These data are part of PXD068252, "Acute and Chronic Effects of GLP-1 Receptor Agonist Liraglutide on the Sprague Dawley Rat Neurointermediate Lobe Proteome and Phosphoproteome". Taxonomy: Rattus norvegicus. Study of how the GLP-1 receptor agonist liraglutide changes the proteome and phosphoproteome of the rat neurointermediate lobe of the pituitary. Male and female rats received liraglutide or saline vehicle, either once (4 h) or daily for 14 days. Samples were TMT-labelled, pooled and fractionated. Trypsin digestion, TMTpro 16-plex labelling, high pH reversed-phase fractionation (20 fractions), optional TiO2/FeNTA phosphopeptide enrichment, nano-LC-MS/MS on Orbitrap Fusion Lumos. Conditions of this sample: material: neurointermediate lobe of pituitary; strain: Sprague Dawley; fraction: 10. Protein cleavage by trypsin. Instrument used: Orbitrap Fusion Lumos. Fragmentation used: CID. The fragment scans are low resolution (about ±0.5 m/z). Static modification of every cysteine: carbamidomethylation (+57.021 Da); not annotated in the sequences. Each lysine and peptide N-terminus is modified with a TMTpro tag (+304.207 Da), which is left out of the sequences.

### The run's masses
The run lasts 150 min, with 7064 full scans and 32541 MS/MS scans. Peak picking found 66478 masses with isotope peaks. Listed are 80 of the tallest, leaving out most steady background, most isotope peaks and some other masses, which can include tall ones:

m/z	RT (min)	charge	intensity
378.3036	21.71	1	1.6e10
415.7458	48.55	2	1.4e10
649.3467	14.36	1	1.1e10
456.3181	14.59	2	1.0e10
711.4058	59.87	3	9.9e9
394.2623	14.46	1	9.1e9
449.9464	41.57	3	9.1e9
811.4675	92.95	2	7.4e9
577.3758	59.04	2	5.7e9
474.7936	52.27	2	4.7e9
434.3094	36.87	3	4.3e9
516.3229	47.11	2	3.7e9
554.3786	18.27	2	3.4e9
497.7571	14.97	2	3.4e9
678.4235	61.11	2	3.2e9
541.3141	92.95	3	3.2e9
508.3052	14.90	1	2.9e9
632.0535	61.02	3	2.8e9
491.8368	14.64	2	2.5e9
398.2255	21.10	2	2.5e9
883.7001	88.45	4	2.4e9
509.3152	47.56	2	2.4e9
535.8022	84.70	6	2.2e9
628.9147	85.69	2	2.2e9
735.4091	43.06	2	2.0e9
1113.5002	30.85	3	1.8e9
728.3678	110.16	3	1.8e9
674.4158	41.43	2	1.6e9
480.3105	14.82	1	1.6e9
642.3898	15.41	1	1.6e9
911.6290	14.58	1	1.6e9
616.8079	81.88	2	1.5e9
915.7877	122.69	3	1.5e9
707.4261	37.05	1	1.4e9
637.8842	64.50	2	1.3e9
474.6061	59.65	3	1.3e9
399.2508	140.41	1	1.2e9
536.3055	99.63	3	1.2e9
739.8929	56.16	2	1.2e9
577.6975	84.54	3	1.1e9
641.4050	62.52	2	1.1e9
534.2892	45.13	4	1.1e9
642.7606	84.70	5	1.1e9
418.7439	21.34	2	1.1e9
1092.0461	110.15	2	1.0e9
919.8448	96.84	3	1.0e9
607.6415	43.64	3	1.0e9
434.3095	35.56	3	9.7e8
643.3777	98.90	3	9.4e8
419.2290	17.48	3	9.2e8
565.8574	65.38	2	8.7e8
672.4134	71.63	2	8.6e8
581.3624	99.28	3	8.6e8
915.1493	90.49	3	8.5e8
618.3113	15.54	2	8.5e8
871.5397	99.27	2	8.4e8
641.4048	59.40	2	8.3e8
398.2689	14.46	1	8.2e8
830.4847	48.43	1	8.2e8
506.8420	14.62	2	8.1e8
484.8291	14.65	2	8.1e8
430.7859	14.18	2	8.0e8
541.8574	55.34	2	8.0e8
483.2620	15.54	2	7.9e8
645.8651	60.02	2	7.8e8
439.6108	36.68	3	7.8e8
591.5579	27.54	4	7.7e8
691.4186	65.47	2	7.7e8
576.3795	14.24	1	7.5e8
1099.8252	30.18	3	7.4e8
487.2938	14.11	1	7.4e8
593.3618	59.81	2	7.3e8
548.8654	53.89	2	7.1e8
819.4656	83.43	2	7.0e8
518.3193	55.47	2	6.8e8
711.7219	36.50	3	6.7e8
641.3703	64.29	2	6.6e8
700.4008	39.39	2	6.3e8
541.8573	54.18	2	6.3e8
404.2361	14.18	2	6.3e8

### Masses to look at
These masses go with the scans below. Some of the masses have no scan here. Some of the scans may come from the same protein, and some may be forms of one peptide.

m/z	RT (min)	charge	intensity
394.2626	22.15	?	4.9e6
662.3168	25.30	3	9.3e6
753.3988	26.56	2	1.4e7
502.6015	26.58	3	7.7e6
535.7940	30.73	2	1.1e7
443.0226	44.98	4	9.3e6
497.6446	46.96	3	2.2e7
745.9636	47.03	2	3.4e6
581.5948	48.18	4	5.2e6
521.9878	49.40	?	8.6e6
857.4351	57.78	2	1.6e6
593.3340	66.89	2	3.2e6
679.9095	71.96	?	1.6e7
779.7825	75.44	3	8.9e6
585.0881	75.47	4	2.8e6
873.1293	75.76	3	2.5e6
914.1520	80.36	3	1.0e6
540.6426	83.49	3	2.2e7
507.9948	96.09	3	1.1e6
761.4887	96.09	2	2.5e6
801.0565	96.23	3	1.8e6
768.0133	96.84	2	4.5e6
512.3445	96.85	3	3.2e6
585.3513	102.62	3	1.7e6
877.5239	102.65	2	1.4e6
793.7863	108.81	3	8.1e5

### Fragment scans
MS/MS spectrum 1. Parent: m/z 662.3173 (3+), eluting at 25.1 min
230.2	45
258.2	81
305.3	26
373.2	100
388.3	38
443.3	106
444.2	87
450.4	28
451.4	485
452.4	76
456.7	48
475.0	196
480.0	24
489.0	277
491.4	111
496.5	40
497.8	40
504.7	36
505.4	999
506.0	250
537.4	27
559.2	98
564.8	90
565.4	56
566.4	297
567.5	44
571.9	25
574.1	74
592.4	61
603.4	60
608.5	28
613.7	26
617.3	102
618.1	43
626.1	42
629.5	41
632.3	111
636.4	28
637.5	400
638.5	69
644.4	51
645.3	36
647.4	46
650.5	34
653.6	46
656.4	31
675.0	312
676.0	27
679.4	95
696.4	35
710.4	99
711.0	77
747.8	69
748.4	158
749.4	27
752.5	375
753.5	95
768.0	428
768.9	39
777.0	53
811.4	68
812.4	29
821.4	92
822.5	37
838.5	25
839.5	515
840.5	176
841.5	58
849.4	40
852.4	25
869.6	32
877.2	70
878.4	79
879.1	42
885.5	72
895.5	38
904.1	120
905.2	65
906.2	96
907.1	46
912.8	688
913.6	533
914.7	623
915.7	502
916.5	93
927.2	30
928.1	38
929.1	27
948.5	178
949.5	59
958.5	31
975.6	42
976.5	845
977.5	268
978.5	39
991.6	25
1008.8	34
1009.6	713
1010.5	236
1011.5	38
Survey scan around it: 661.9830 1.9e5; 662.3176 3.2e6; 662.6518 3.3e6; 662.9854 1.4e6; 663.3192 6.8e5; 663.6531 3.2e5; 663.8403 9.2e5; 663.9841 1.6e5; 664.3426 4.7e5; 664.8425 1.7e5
Putative peptide: GETSCHPCDADK
Match confidence: firm
From: Endosome-lysosome associated apoptosis and autophagy regulator 1 (Elapor1, F1MAB2)
Interpreted peaks: 505.4 = y6++; 976.5 = b6; 1009.6 = y6; 839.5 = b5; 451.4 = y1; 768.0 = b11++; 637.5 = y3; 752.5 = y4; 675.0 = b9++; 566.4 = y2; 489.0 = b6++; 977.5 = b6 13C; 1010.5 = y6 13C; 840.5 = b5 13C; 491.4 = b2; 617.3 = b8++; 710.4 = b10++; 753.5 = y4 13C; 679.4 = b4; 821.4 = b5-H2O; 452.4 = y1 13C; 638.5 = y3 13C; 592.4 = b3; 567.5 = y2 13C; 822.5 = b5-H2O 13C

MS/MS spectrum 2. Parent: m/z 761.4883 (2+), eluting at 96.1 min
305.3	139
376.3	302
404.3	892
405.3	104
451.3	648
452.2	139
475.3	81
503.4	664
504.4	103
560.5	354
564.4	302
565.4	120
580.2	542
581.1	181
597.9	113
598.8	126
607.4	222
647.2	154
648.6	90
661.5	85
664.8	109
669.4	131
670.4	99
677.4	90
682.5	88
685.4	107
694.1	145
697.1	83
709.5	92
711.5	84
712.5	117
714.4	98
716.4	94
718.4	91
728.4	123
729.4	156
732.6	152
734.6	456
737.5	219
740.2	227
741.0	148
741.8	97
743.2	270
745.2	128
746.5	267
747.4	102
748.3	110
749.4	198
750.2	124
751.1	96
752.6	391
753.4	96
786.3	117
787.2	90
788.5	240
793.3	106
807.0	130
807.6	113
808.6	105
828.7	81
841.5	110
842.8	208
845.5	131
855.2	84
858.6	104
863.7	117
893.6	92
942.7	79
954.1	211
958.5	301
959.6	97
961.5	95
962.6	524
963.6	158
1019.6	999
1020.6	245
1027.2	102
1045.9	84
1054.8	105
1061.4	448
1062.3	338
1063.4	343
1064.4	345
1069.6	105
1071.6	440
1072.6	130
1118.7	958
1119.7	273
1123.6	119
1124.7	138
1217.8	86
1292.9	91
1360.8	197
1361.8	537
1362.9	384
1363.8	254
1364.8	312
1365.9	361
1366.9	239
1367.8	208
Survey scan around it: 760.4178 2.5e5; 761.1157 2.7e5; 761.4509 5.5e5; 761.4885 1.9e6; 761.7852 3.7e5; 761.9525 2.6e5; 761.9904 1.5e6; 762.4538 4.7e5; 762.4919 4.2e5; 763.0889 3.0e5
Putative peptide: VVGPMGLLK
Match confidence: firm
From: Multidrug resistance-associated protein 1 (Abcc1, Q8CG09)
Interpreted peaks: 1019.6 = y7; 1118.7 = y8; 404.3 = b1; 503.4 = b2; 451.3 = y1; 962.6 = y6; 734.6 = y4; 1071.6 = b8; 752.6 = prec-H2O++; 560.5 = b3; 376.3 = a1; 564.4 = y2; 958.5 = b7; 1119.7 = y8 13C; 1020.6 = y7 13C; 788.5 = b5; 963.6 = y6 13C; 452.2 = y1 13C; 845.5 = b6; 1072.6 = b8 13C; 565.4 = y2 13C; 405.3 = b1 13C; 504.4 = b2 13C; 959.6 = b7 13C; 677.4 = y3; 475.3 = a2

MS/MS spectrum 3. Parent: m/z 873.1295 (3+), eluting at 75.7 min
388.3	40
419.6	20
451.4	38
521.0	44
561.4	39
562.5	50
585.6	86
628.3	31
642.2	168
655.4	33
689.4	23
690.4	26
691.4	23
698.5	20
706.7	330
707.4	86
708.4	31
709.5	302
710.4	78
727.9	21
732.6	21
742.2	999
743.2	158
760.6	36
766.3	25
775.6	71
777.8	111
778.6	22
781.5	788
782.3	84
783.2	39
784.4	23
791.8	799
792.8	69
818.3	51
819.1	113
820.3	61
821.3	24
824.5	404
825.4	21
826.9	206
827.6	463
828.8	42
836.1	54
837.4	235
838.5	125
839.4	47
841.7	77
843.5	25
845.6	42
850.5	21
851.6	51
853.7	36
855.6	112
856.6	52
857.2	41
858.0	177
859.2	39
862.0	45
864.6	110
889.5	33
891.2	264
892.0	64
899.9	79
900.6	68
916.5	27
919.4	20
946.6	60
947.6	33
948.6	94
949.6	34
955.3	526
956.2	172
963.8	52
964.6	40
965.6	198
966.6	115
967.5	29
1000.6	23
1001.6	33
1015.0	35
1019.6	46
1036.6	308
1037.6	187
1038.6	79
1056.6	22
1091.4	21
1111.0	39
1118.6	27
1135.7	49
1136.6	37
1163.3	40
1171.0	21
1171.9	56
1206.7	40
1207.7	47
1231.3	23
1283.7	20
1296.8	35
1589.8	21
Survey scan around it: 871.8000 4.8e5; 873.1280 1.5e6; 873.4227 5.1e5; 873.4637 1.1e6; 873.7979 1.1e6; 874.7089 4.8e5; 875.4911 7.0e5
Putative peptide: NHVQEQELEAVAQQKEE
Match confidence: firm
From: Family with sequence similarity 120 member C (Fam120c, A0A8I6A052)
Interpreted peaks: 742.2 = b10++; 791.8 = b11++; 781.5 = b15+++; 955.3 = b14++; 824.5 = b16+++; 706.7 = b9++; 1036.6 = y6; 709.5 = y3; 891.2 = b13++; 837.4 = y4; 826.9 = b12++; 965.6 = y5; 1037.6 = y6 13C; 642.2 = b8++; 838.5 = y4 13C; 966.6 = y5 13C; 948.6 = y5-NH3; 585.6 = b7++; 710.4 = y3 13C; 1135.7 = y7; 1206.7 = y8; 1136.6 = y7 13C; 853.7 = y12++; 949.6 = y5-NH3 13C; 655.4 = b3

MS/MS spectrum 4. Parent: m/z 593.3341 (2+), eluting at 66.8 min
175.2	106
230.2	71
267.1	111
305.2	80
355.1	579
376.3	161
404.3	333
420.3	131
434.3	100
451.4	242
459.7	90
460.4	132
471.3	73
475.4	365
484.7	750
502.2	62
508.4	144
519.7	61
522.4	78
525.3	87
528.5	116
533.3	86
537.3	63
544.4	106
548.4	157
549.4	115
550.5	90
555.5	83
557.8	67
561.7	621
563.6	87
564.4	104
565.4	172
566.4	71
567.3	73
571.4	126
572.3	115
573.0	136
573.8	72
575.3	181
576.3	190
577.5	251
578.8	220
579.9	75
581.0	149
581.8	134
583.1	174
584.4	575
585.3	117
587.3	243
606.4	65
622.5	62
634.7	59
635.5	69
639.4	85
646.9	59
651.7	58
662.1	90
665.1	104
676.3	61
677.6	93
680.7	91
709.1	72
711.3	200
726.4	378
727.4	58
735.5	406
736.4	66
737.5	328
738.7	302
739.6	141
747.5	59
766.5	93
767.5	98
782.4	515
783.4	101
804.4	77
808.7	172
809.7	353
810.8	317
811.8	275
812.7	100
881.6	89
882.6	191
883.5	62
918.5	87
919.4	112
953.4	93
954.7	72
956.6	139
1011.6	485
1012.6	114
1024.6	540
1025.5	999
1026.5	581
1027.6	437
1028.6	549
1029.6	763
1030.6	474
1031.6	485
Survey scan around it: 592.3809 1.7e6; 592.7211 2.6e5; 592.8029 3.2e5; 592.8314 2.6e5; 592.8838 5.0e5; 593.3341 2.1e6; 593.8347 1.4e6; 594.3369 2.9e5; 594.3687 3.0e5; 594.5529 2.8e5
Putative peptide: VAPYFER
Match confidence: good
From: Endoplasmic reticulum oxidoreductase 1 beta (Ero1b, A0A8I6A3H1)
Interpreted peaks: 584.4 = prec-H2O++; 782.4 = y6; 1011.6 = b6; 735.5 = b4; 475.4 = b2; 404.3 = b1; 711.3 = y5; 882.6 = b5; 376.3 = a1; 1012.6 = b6 13C; 544.4 = a3; 175.2 = y1; 783.4 = y6 13C; 736.4 = b4 13C; 883.5 = b5 13C

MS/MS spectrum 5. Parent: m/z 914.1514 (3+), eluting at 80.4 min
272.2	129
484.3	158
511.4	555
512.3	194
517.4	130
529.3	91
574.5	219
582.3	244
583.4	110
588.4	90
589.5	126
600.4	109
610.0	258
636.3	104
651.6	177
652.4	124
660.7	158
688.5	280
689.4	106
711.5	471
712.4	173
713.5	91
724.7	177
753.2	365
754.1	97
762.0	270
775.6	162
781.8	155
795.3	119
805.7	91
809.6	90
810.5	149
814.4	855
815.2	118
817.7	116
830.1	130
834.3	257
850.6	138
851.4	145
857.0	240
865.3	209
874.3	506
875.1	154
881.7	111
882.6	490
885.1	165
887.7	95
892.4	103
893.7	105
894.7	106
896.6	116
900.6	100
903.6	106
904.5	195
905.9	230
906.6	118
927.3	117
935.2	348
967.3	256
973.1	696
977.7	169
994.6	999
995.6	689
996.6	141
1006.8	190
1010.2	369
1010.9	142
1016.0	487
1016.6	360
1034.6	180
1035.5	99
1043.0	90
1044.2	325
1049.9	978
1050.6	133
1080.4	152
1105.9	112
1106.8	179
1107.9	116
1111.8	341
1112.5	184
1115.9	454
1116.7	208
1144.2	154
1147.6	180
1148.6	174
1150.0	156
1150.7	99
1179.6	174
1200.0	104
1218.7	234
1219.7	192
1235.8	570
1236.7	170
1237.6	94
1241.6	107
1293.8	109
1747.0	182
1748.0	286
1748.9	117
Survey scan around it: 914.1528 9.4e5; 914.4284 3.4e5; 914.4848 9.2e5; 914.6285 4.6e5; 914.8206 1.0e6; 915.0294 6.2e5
Putative peptide: M[Oxidation]LAAQAQLATQGGGQPSVEAPAAPR
Match confidence: firm
From: Mitochondrial glutamate carrier 1 (Slc25a22, A0A0G2K5L2)
Interpreted peaks: 994.6 = y10; 995.6 = y10 13C; 511.4 = y5; 874.3 = b15++; 1016.0 = b18++; 711.5 = y7; 1115.9 = b20++; 753.2 = b12++; 1016.6 = b7-H2O; 762.0 = y16++; 582.3 = y6; 1218.7 = b9; 512.3 = y5 13C; 1219.7 = b9 13C; 1747.0 = b15; 1147.6 = b8; 1034.6 = b7; 1106.8 = b20-H2O++; 1179.6 = y12; 712.4 = y7 13C; 781.8 = b13++; 810.5 = y8; 272.2 = y2; 906.6 = b6; 583.4 = y6 13C; 1293.8 = y14; 1200.0 = b22++; 636.3 = b3; 1035.5 = b7 13C

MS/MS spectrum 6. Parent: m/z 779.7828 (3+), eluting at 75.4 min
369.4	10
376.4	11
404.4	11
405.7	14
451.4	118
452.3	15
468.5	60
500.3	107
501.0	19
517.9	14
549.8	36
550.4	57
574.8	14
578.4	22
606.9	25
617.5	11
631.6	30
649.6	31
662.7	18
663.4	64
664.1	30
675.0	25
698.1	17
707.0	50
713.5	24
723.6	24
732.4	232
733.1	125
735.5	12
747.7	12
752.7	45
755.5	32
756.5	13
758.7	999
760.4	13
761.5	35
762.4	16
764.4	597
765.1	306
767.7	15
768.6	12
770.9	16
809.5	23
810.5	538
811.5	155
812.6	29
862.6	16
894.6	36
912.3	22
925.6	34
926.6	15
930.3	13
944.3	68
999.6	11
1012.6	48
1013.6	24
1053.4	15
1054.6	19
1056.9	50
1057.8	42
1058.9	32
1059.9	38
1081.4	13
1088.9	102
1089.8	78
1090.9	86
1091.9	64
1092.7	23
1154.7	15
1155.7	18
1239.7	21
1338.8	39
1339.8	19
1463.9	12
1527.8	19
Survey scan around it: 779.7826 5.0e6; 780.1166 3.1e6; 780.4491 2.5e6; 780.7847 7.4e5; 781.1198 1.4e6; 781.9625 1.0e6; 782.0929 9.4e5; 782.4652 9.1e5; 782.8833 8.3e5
Putative peptide: KM[Oxidation]DVGGLSDPYVK
Match confidence: firm
From: Synaptotagmin-1 (Syt1, P21707) (or a close relative)
Interpreted peaks: 764.4 = b9++; 810.5 = y4; 811.5 = y4 13C; 451.4 = y1; 500.3 = b3++; 944.3 = b12++; 663.4 = b7++; 550.4 = y2; 707.0 = b8++; 1012.6 = y6; 1338.8 = y10; 549.8 = b4++; 894.6 = b11++; 925.6 = y5; 755.5 = b9-H2O++; 606.9 = b6++; 713.5 = y3; 1013.6 = y6 13C; 578.4 = b5++; 1239.7 = y9; 1527.8 = b9; 1339.8 = y10 13C; 926.6 = y5 13C; 452.3 = y1 13C

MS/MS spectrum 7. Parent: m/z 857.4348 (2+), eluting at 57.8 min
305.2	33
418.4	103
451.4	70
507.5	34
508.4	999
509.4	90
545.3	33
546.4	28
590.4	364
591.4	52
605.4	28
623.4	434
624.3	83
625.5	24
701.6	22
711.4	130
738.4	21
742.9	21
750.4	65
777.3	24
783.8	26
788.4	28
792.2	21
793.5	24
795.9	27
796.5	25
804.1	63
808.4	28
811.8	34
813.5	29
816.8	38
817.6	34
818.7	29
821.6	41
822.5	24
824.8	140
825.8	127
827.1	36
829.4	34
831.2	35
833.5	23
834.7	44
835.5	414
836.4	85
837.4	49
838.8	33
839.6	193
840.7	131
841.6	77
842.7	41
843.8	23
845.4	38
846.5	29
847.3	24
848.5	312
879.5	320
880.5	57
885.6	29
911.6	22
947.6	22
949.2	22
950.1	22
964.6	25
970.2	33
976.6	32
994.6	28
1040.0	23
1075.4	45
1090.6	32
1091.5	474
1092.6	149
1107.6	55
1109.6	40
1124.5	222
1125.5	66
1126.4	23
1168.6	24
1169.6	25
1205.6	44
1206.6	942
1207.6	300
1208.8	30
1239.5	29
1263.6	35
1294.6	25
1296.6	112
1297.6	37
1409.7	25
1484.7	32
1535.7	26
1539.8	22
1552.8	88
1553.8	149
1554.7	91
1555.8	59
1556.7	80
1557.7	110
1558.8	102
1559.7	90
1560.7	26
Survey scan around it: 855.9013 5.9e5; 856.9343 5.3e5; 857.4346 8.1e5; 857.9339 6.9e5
Putative peptide: LGDCEPDN[Deamidated]GK
Match confidence: firm
From: Thrombospondin type-1 domain-containing protein 7A (Thsd7a, F1MA97)
Interpreted peaks: 508.4 = y2; 1206.6 = b8; 1091.5 = b7; 623.4 = y3; 835.5 = y5; 590.4 = b3; 879.5 = b5; 848.5 = prec-H2O++; 1207.6 = b8 13C; 1124.5 = y7; 1092.6 = b7 13C; 1296.6 = y9; 418.4 = b1; 509.4 = y2 13C; 836.4 = y5 13C; 624.3 = y3 13C; 451.4 = y1; 1125.5 = y7 13C; 750.4 = b4; 880.5 = b5 13C; 1107.6 = y7-NH3; 591.4 = b3 13C; 1297.6 = y9 13C; 1263.6 = b9; 817.6 = y5-H2O; 976.6 = b6; 1239.5 = y8; 605.4 = y3-H2O; 964.6 = y6; 947.6 = y6-NH3; 738.4 = y4

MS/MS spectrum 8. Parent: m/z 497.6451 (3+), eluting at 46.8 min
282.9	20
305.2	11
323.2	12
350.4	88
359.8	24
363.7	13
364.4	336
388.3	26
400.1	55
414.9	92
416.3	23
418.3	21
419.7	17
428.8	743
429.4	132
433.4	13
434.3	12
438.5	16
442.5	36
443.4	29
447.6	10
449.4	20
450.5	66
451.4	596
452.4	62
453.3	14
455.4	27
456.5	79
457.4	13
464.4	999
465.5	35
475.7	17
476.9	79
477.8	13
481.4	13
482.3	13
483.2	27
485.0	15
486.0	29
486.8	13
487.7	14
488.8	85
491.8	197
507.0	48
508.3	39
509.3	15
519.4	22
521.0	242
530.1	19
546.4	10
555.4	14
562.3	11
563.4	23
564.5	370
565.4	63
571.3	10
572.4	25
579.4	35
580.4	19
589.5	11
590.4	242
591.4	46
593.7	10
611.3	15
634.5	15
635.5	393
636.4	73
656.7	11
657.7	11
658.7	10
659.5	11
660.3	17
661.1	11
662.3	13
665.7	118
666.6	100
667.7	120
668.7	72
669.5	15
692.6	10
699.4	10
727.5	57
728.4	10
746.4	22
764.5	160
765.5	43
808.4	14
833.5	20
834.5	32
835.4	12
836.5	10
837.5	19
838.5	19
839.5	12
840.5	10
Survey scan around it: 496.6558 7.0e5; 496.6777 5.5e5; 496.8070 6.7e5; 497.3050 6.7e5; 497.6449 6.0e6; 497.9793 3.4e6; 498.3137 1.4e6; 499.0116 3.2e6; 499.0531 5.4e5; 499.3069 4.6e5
Putative peptide: ITAHEALK
Match confidence: good
Interpreted peaks: 464.4 = b6++; 428.8 = b5++; 451.4 = y1; 635.5 = y3; 564.5 = y2; 364.4 = b4++; 590.4 = b3; 521.0 = b7++; 491.8 = prec-H2O+++; 764.5 = y4; 636.4 = y3 13C; 565.4 = y2 13C; 452.4 = y1 13C; 727.5 = b4; 591.4 = b3 13C; 765.5 = y4 13C; 519.4 = b2; 418.3 = b1; 728.4 = b4 13C

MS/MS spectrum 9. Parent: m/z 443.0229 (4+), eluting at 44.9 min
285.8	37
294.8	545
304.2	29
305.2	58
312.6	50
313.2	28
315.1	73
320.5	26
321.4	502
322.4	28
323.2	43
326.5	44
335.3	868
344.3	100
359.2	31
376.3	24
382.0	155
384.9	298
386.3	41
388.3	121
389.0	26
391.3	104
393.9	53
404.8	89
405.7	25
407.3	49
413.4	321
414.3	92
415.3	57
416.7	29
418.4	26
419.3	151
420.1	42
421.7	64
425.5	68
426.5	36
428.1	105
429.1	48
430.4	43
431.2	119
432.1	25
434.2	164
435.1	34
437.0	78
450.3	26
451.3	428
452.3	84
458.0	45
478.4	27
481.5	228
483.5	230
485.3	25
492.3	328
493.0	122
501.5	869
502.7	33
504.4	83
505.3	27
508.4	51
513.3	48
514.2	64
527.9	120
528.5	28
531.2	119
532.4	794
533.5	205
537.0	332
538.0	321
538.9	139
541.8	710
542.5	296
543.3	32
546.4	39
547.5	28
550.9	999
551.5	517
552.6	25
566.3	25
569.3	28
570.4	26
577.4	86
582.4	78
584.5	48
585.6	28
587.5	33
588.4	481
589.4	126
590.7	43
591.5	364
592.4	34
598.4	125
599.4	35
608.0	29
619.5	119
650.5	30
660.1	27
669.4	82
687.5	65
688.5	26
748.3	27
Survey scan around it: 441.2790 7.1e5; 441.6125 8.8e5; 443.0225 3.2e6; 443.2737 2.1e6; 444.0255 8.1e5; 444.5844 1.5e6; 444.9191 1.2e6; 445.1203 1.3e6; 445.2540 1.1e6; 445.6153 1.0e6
Putative peptide: NLHVSQVVHK
Match confidence: firm
From: Serine protease inhibitor A3K (Serpina3k, P05545)
Interpreted peaks: 550.9 = y7++; 501.5 = y6++; 335.3 = b3++; 532.4 = b2; 541.8 = b7++; 294.8 = y2++; 588.4 = y2; 451.3 = y1; 591.5 = b8++; 492.3 = b6++; 413.4 = y8+++; 384.9 = b4++; 483.5 = b6-H2O++; 533.5 = b2 13C; 419.3 = b1; 589.4 = y2 13C; 619.5 = y8++; 428.1 = b5++; 391.3 = a1; 344.3 = y3++; 452.3 = y1 13C; 504.4 = a2; 669.4 = b3; 687.5 = y3; 688.5 = y3 13C

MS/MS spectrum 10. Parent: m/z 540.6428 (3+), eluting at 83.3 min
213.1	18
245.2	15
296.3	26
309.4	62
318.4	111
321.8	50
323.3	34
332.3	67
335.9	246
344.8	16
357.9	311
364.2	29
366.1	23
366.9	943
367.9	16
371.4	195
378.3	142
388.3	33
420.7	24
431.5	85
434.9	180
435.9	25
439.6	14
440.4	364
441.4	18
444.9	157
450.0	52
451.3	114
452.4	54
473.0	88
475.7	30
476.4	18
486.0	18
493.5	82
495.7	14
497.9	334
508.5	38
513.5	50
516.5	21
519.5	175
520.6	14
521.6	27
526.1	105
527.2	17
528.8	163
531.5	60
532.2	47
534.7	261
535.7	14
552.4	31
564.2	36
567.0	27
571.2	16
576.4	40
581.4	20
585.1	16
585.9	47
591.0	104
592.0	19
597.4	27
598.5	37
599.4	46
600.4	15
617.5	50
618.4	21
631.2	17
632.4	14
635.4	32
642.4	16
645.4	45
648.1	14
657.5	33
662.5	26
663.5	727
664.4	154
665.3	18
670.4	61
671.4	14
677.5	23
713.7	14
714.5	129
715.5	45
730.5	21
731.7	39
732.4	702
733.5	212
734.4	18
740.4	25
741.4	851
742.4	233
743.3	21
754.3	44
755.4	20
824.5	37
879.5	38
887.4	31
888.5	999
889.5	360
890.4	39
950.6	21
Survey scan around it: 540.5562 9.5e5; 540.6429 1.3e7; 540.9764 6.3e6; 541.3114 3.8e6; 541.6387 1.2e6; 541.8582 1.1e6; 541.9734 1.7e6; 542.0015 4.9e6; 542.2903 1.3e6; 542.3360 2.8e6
Putative peptide: unassigned

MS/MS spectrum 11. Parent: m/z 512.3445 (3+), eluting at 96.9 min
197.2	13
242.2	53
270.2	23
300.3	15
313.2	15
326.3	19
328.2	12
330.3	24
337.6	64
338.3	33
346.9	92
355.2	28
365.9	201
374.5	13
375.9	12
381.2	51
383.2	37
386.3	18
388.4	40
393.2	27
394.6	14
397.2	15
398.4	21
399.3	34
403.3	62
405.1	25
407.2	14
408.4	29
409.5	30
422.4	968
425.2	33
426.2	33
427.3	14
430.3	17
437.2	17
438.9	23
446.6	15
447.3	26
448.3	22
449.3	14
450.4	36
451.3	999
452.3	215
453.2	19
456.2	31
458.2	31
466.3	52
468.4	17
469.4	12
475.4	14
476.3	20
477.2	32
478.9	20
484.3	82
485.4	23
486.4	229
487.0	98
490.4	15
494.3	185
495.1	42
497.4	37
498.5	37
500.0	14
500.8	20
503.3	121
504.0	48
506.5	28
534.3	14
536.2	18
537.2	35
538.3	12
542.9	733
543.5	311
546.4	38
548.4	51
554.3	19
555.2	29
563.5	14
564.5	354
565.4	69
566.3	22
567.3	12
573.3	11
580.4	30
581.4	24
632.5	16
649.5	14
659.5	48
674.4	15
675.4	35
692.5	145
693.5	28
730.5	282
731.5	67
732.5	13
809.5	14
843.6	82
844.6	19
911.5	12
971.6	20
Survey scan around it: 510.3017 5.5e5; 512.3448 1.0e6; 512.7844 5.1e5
Putative peptide: AGILAIQLK
Match confidence: firm
From: Trafficking protein particle complex subunit 11 (Trappc11, D3ZHI8)
Interpreted peaks: 451.3 = y1; 422.4 = b6++; 542.9 = b8++; 564.5 = y2; 730.5 = b5; 486.4 = b7++; 452.3 = y1 13C; 365.9 = b5++; 692.5 = y3; 346.9 = y3++; 843.6 = b6; 565.4 = y2 13C; 731.5 = b5 13C; 403.3 = y4++; 659.5 = b4; 675.4 = y3-NH3; 580.4 = y8++; 693.5 = y3 13C; 330.3 = b4++; 438.9 = y5++; 971.6 = b7; 844.6 = b6 13C

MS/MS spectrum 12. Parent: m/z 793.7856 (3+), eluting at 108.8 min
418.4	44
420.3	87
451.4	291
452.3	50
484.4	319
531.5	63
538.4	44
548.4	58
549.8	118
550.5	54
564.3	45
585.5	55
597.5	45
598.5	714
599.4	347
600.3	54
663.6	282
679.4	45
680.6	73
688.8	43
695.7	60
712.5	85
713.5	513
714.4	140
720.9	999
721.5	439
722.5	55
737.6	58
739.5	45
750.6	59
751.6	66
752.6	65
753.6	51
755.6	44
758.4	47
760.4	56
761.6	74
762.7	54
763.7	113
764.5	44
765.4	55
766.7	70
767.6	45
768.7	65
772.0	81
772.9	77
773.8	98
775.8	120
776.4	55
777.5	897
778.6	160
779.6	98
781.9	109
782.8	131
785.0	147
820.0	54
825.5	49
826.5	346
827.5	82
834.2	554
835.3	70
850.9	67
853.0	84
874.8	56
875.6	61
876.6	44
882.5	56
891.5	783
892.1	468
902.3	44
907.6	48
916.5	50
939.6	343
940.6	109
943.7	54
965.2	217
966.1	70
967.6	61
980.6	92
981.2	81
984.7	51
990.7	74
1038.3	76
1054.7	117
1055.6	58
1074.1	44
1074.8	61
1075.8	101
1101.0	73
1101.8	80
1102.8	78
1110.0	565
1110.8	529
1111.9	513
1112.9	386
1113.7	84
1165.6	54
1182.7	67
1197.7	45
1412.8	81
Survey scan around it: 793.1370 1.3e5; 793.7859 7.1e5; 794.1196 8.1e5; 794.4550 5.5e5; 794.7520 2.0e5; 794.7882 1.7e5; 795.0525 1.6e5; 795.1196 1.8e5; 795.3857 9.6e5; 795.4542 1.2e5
Putative peptide: DKDMVQDLLDFK
Match confidence: firm
From: Cullin-4A (Cul4a, B2RYJ3)
Interpreted peaks: 720.9 = b7++; 777.5 = b8++; 891.5 = b10++; 598.5 = y2; 834.2 = b9++; 713.5 = y3; 599.4 = y2 13C; 826.5 = y4; 939.6 = y5; 484.4 = b3++; 451.4 = y1; 663.6 = b6++; 965.2 = b11++; 714.4 = y3 13C; 549.8 = b4++; 1054.7 = y6; 940.6 = y5 13C; 980.6 = y11++; 420.3 = b1; 827.5 = y4 13C; 1412.8 = y9; 1182.7 = y7; 967.6 = b3; 1055.6 = y6 13C; 452.3 = y1 13C; 1197.7 = b5

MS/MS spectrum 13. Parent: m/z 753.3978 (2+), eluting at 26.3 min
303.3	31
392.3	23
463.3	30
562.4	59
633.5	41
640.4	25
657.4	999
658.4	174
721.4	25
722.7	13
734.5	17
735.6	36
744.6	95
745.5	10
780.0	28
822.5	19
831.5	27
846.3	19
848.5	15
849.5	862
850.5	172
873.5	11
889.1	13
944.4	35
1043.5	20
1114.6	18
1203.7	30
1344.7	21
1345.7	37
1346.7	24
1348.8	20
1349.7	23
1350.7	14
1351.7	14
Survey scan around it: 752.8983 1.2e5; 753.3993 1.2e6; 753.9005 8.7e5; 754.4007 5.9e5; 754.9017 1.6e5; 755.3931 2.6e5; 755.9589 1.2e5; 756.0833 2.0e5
Putative peptide: SAGTVEPQQER
Match confidence: good
From: Dpy-19 like 2 (Dpy19l2, A0A8I6G8Q8)
Interpreted peaks: 657.4 = y5; 849.5 = b6; 658.4 = y5 13C; 850.5 = b6 13C; 744.6 = prec-H2O++; 463.3 = b2; 831.5 = b6-H2O; 640.4 = y5-NH3; 392.3 = b1

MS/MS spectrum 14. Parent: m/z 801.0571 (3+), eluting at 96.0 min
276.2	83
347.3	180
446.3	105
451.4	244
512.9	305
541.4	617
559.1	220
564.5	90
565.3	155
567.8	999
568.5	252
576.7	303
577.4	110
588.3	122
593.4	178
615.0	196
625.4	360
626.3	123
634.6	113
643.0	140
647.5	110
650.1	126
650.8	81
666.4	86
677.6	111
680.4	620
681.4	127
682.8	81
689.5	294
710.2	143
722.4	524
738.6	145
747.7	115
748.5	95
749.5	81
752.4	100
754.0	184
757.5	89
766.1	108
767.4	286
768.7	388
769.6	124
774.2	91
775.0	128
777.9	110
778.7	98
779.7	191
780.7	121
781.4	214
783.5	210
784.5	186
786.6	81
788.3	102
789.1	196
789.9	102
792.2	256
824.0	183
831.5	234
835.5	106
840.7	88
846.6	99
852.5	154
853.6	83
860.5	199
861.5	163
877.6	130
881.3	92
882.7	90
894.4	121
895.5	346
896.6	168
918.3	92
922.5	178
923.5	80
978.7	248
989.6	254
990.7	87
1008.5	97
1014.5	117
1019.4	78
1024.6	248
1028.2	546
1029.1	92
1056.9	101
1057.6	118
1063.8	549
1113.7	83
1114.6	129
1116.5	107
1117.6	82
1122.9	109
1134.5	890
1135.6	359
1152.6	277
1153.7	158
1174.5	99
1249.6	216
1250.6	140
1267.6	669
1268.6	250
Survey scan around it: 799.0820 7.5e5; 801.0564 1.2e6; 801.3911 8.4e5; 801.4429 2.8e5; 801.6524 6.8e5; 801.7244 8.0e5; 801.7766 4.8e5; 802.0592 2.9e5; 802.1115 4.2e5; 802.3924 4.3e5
Putative peptide: DFLSQEGADPDSIEM[Oxidation]VATR
Match confidence: firm
From: Laminin subunit beta-2 (Lamb2, P15800)
Interpreted peaks: 567.8 = y10++; 1134.5 = y10; 1267.6 = b9; 680.4 = b3; 541.4 = b7++; 1063.8 = b17++; 1028.2 = b16++; 722.4 = y6; 625.4 = y11++; 1135.6 = y10 13C; 895.5 = b5; 512.9 = b6++; 689.5 = y13++; 767.4 = b4; 1152.6 = b8; 1268.6 = b9 13C; 1024.6 = b6; 978.7 = b15++; 1249.6 = y11; 754.0 = y14++; 347.3 = y3; 593.4 = y5; 922.5 = y8; 896.6 = b5 13C; 1153.7 = b8 13C; 1250.6 = y11 13C; 681.4 = b3 13C; 634.6 = b9++; 835.5 = y7; 446.3 = y4; 840.7 = b13++; 276.2 = y2; 682.8 = b10++; 923.5 = y8 13C

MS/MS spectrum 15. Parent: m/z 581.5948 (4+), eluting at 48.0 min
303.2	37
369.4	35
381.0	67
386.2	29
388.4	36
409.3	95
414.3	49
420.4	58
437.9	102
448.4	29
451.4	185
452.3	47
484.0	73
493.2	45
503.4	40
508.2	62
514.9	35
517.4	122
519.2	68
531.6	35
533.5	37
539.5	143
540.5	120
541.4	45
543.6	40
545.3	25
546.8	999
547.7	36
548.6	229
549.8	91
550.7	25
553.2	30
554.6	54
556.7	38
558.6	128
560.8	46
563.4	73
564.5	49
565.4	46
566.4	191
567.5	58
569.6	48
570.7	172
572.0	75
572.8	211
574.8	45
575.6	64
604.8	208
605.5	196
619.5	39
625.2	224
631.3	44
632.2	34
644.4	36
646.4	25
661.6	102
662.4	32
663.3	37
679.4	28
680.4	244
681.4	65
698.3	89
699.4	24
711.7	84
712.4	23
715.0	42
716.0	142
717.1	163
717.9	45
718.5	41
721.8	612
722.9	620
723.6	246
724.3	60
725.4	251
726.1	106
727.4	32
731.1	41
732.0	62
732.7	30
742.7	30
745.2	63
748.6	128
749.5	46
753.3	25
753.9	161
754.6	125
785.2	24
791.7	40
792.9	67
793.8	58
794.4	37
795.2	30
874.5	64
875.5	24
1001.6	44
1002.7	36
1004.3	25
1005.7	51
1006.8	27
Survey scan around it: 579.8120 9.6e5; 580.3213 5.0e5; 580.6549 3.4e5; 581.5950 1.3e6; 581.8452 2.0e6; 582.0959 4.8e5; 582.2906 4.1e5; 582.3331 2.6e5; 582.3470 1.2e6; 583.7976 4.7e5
Putative peptide: KGTAIELQGHNDK
Match confidence: firm
From: WD repeat and FYVE domain containing 2 (Wdfy2, D4A0J0)
Interpreted peaks: 725.4 = b8++; 680.4 = y3; 625.2 = b12+++; 604.8 = b6++; 566.4 = y2; 451.4 = y1; 753.9 = b9++; 558.6 = y7++; 437.9 = y5++; 661.6 = b7++; 409.3 = y4++; 681.4 = y3 13C; 874.5 = y5; 567.5 = y2 13C; 452.3 = y1 13C; 875.5 = y5 13C

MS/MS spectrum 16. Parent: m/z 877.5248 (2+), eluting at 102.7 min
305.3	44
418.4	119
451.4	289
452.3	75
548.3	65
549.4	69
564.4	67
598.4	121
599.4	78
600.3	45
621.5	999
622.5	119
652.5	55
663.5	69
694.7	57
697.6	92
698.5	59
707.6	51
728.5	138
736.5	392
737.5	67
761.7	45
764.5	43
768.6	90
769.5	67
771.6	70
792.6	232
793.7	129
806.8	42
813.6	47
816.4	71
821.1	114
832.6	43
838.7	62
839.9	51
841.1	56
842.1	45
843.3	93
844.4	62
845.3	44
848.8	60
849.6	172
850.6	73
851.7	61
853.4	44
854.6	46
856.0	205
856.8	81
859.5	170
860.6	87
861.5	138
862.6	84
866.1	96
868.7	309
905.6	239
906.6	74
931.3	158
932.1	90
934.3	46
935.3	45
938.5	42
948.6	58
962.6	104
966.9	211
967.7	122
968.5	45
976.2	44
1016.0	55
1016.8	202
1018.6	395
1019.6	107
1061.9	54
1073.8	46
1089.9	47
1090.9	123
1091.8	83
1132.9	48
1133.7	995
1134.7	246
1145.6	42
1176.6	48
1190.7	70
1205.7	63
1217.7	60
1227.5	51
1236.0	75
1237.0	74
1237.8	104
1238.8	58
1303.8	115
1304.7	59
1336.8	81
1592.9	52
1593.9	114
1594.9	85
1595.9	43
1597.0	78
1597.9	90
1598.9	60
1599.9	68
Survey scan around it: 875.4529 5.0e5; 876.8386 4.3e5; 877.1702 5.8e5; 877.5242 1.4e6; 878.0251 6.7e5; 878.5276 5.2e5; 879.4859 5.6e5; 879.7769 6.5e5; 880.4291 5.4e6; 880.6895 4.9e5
Putative peptide: LMNEILN[Deamidated]GIK
Match confidence: firm
From: Multidrug resistance-associated protein 1 (Abcc1, Q8CG09)
Interpreted peaks: 621.5 = y3; 1133.7 = b7; 1018.6 = b6; 736.5 = y4; 868.7 = prec-H2O++; 451.4 = y1; 1134.7 = b7 13C; 905.6 = b5; 792.6 = b4; 849.6 = y5; 793.7 = b4 13C; 622.5 = y3 13C; 418.4 = b1; 1303.8 = b9; 1019.6 = b6 13C; 962.6 = y6; 1336.8 = y9; 452.3 = y1 13C; 906.6 = b5 13C; 850.6 = y5 13C; 1190.7 = b8; 549.4 = b2; 663.5 = b3; 564.4 = y2; 737.5 = y4 13C; 1205.7 = y8; 1304.7 = b9 13C; 764.5 = a4; 832.6 = y5-NH3

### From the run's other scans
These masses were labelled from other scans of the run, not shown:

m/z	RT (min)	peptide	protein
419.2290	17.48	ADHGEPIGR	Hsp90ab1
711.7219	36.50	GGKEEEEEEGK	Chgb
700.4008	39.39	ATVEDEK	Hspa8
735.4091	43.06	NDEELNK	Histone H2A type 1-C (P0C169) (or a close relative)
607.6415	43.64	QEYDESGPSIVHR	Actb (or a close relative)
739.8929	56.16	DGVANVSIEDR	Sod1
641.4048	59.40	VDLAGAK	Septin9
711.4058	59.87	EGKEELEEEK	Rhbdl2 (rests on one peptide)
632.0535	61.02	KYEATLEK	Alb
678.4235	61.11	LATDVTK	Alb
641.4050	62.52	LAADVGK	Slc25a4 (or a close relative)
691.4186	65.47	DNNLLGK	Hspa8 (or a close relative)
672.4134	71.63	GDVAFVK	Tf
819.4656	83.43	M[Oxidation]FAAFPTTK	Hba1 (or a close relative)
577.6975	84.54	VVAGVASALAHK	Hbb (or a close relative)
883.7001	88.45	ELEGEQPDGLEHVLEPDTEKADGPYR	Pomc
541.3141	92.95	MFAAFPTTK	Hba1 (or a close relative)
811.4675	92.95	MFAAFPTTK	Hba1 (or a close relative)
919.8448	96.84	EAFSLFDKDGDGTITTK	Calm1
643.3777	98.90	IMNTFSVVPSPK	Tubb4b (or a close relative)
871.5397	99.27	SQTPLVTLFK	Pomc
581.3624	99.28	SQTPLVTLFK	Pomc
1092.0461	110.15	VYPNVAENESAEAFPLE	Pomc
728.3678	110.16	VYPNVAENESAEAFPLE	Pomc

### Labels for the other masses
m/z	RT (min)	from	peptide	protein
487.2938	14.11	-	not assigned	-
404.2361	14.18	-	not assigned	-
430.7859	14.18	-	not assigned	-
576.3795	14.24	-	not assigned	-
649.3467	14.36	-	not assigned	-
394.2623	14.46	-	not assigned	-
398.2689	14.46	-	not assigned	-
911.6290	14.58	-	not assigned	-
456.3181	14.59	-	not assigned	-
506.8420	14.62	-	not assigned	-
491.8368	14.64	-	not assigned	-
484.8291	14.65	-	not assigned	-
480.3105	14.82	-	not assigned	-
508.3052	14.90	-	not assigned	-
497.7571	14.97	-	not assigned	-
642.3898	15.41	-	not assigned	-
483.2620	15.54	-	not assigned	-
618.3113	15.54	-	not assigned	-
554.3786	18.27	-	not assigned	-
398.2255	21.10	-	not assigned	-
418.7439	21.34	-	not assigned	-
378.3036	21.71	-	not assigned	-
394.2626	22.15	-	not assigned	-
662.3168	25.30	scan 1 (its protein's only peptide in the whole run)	GETSCHPCDADK	Elapor1 (rests on one peptide)
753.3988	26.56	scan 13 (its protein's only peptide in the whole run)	SAGTVEPQQER	Dpy19l2 (rests on one peptide)
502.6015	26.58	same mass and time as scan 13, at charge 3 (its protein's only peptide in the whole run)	SAGTVEPQQER	Dpy19l2 (rests on one peptide)
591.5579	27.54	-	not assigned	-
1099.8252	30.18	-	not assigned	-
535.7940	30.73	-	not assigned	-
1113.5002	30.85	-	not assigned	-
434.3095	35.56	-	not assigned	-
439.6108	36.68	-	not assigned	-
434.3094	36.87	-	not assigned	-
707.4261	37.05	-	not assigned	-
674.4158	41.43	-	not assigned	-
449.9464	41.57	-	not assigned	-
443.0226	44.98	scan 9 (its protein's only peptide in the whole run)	NLHVSQVVHK	Serpina3k (rests on one peptide)
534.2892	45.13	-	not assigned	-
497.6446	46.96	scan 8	ITAHEALK	-
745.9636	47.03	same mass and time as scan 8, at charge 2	ITAHEALK	-
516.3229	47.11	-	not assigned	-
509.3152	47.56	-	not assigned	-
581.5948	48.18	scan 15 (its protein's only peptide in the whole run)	KGTAIELQGHNDK	Wdfy2 (rests on one peptide)
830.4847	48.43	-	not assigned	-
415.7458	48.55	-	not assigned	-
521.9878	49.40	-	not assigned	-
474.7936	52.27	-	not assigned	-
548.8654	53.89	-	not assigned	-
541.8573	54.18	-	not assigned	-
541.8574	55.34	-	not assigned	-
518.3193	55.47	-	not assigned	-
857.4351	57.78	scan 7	LGDCEPDN[Deamidated]GK	Thsd7a
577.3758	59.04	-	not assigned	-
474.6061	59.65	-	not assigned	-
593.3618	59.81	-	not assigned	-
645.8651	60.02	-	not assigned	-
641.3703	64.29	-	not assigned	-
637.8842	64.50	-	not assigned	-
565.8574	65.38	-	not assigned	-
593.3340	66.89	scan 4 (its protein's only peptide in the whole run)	VAPYFER	Ero1b (rests on one peptide)
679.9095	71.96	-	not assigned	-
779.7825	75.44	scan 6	KM[Oxidation]DVGGLSDPYVK	Syt1 (or a close relative)
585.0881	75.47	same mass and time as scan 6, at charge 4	KM[Oxidation]DVGGLSDPYVK	Syt1 (or a close relative)
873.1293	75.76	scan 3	NHVQEQELEAVAQQKEE	Fam120c
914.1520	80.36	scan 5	M[Oxidation]LAAQAQLATQGGGQPSVEAPAAPR	Slc25a22
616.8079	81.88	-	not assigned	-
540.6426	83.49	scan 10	not assigned	-
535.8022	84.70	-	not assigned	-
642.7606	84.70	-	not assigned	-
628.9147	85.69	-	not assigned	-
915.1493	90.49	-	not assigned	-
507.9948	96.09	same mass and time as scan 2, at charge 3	VVGPMGLLK	Abcc1
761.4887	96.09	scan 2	VVGPMGLLK	Abcc1
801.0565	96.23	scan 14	DFLSQEGADPDSIEM[Oxidation]VATR	Lamb2
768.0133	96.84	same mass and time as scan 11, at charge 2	AGILAIQLK	Trappc11
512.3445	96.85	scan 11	AGILAIQLK	Trappc11
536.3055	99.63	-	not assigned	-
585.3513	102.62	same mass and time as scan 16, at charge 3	LMNEILN[Deamidated]GIK	Abcc1
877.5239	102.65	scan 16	LMNEILN[Deamidated]GIK	Abcc1
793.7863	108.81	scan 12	DKDMVQDLLDFK	Cul4a
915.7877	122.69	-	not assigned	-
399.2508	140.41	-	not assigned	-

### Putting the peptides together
- Scans 2 and 16: 2 peptides of Multidrug resistance-associated protein 1 (Abcc1, Q8CG09). These scans cover residues 505-514 and 811-819 of its 1532 residues.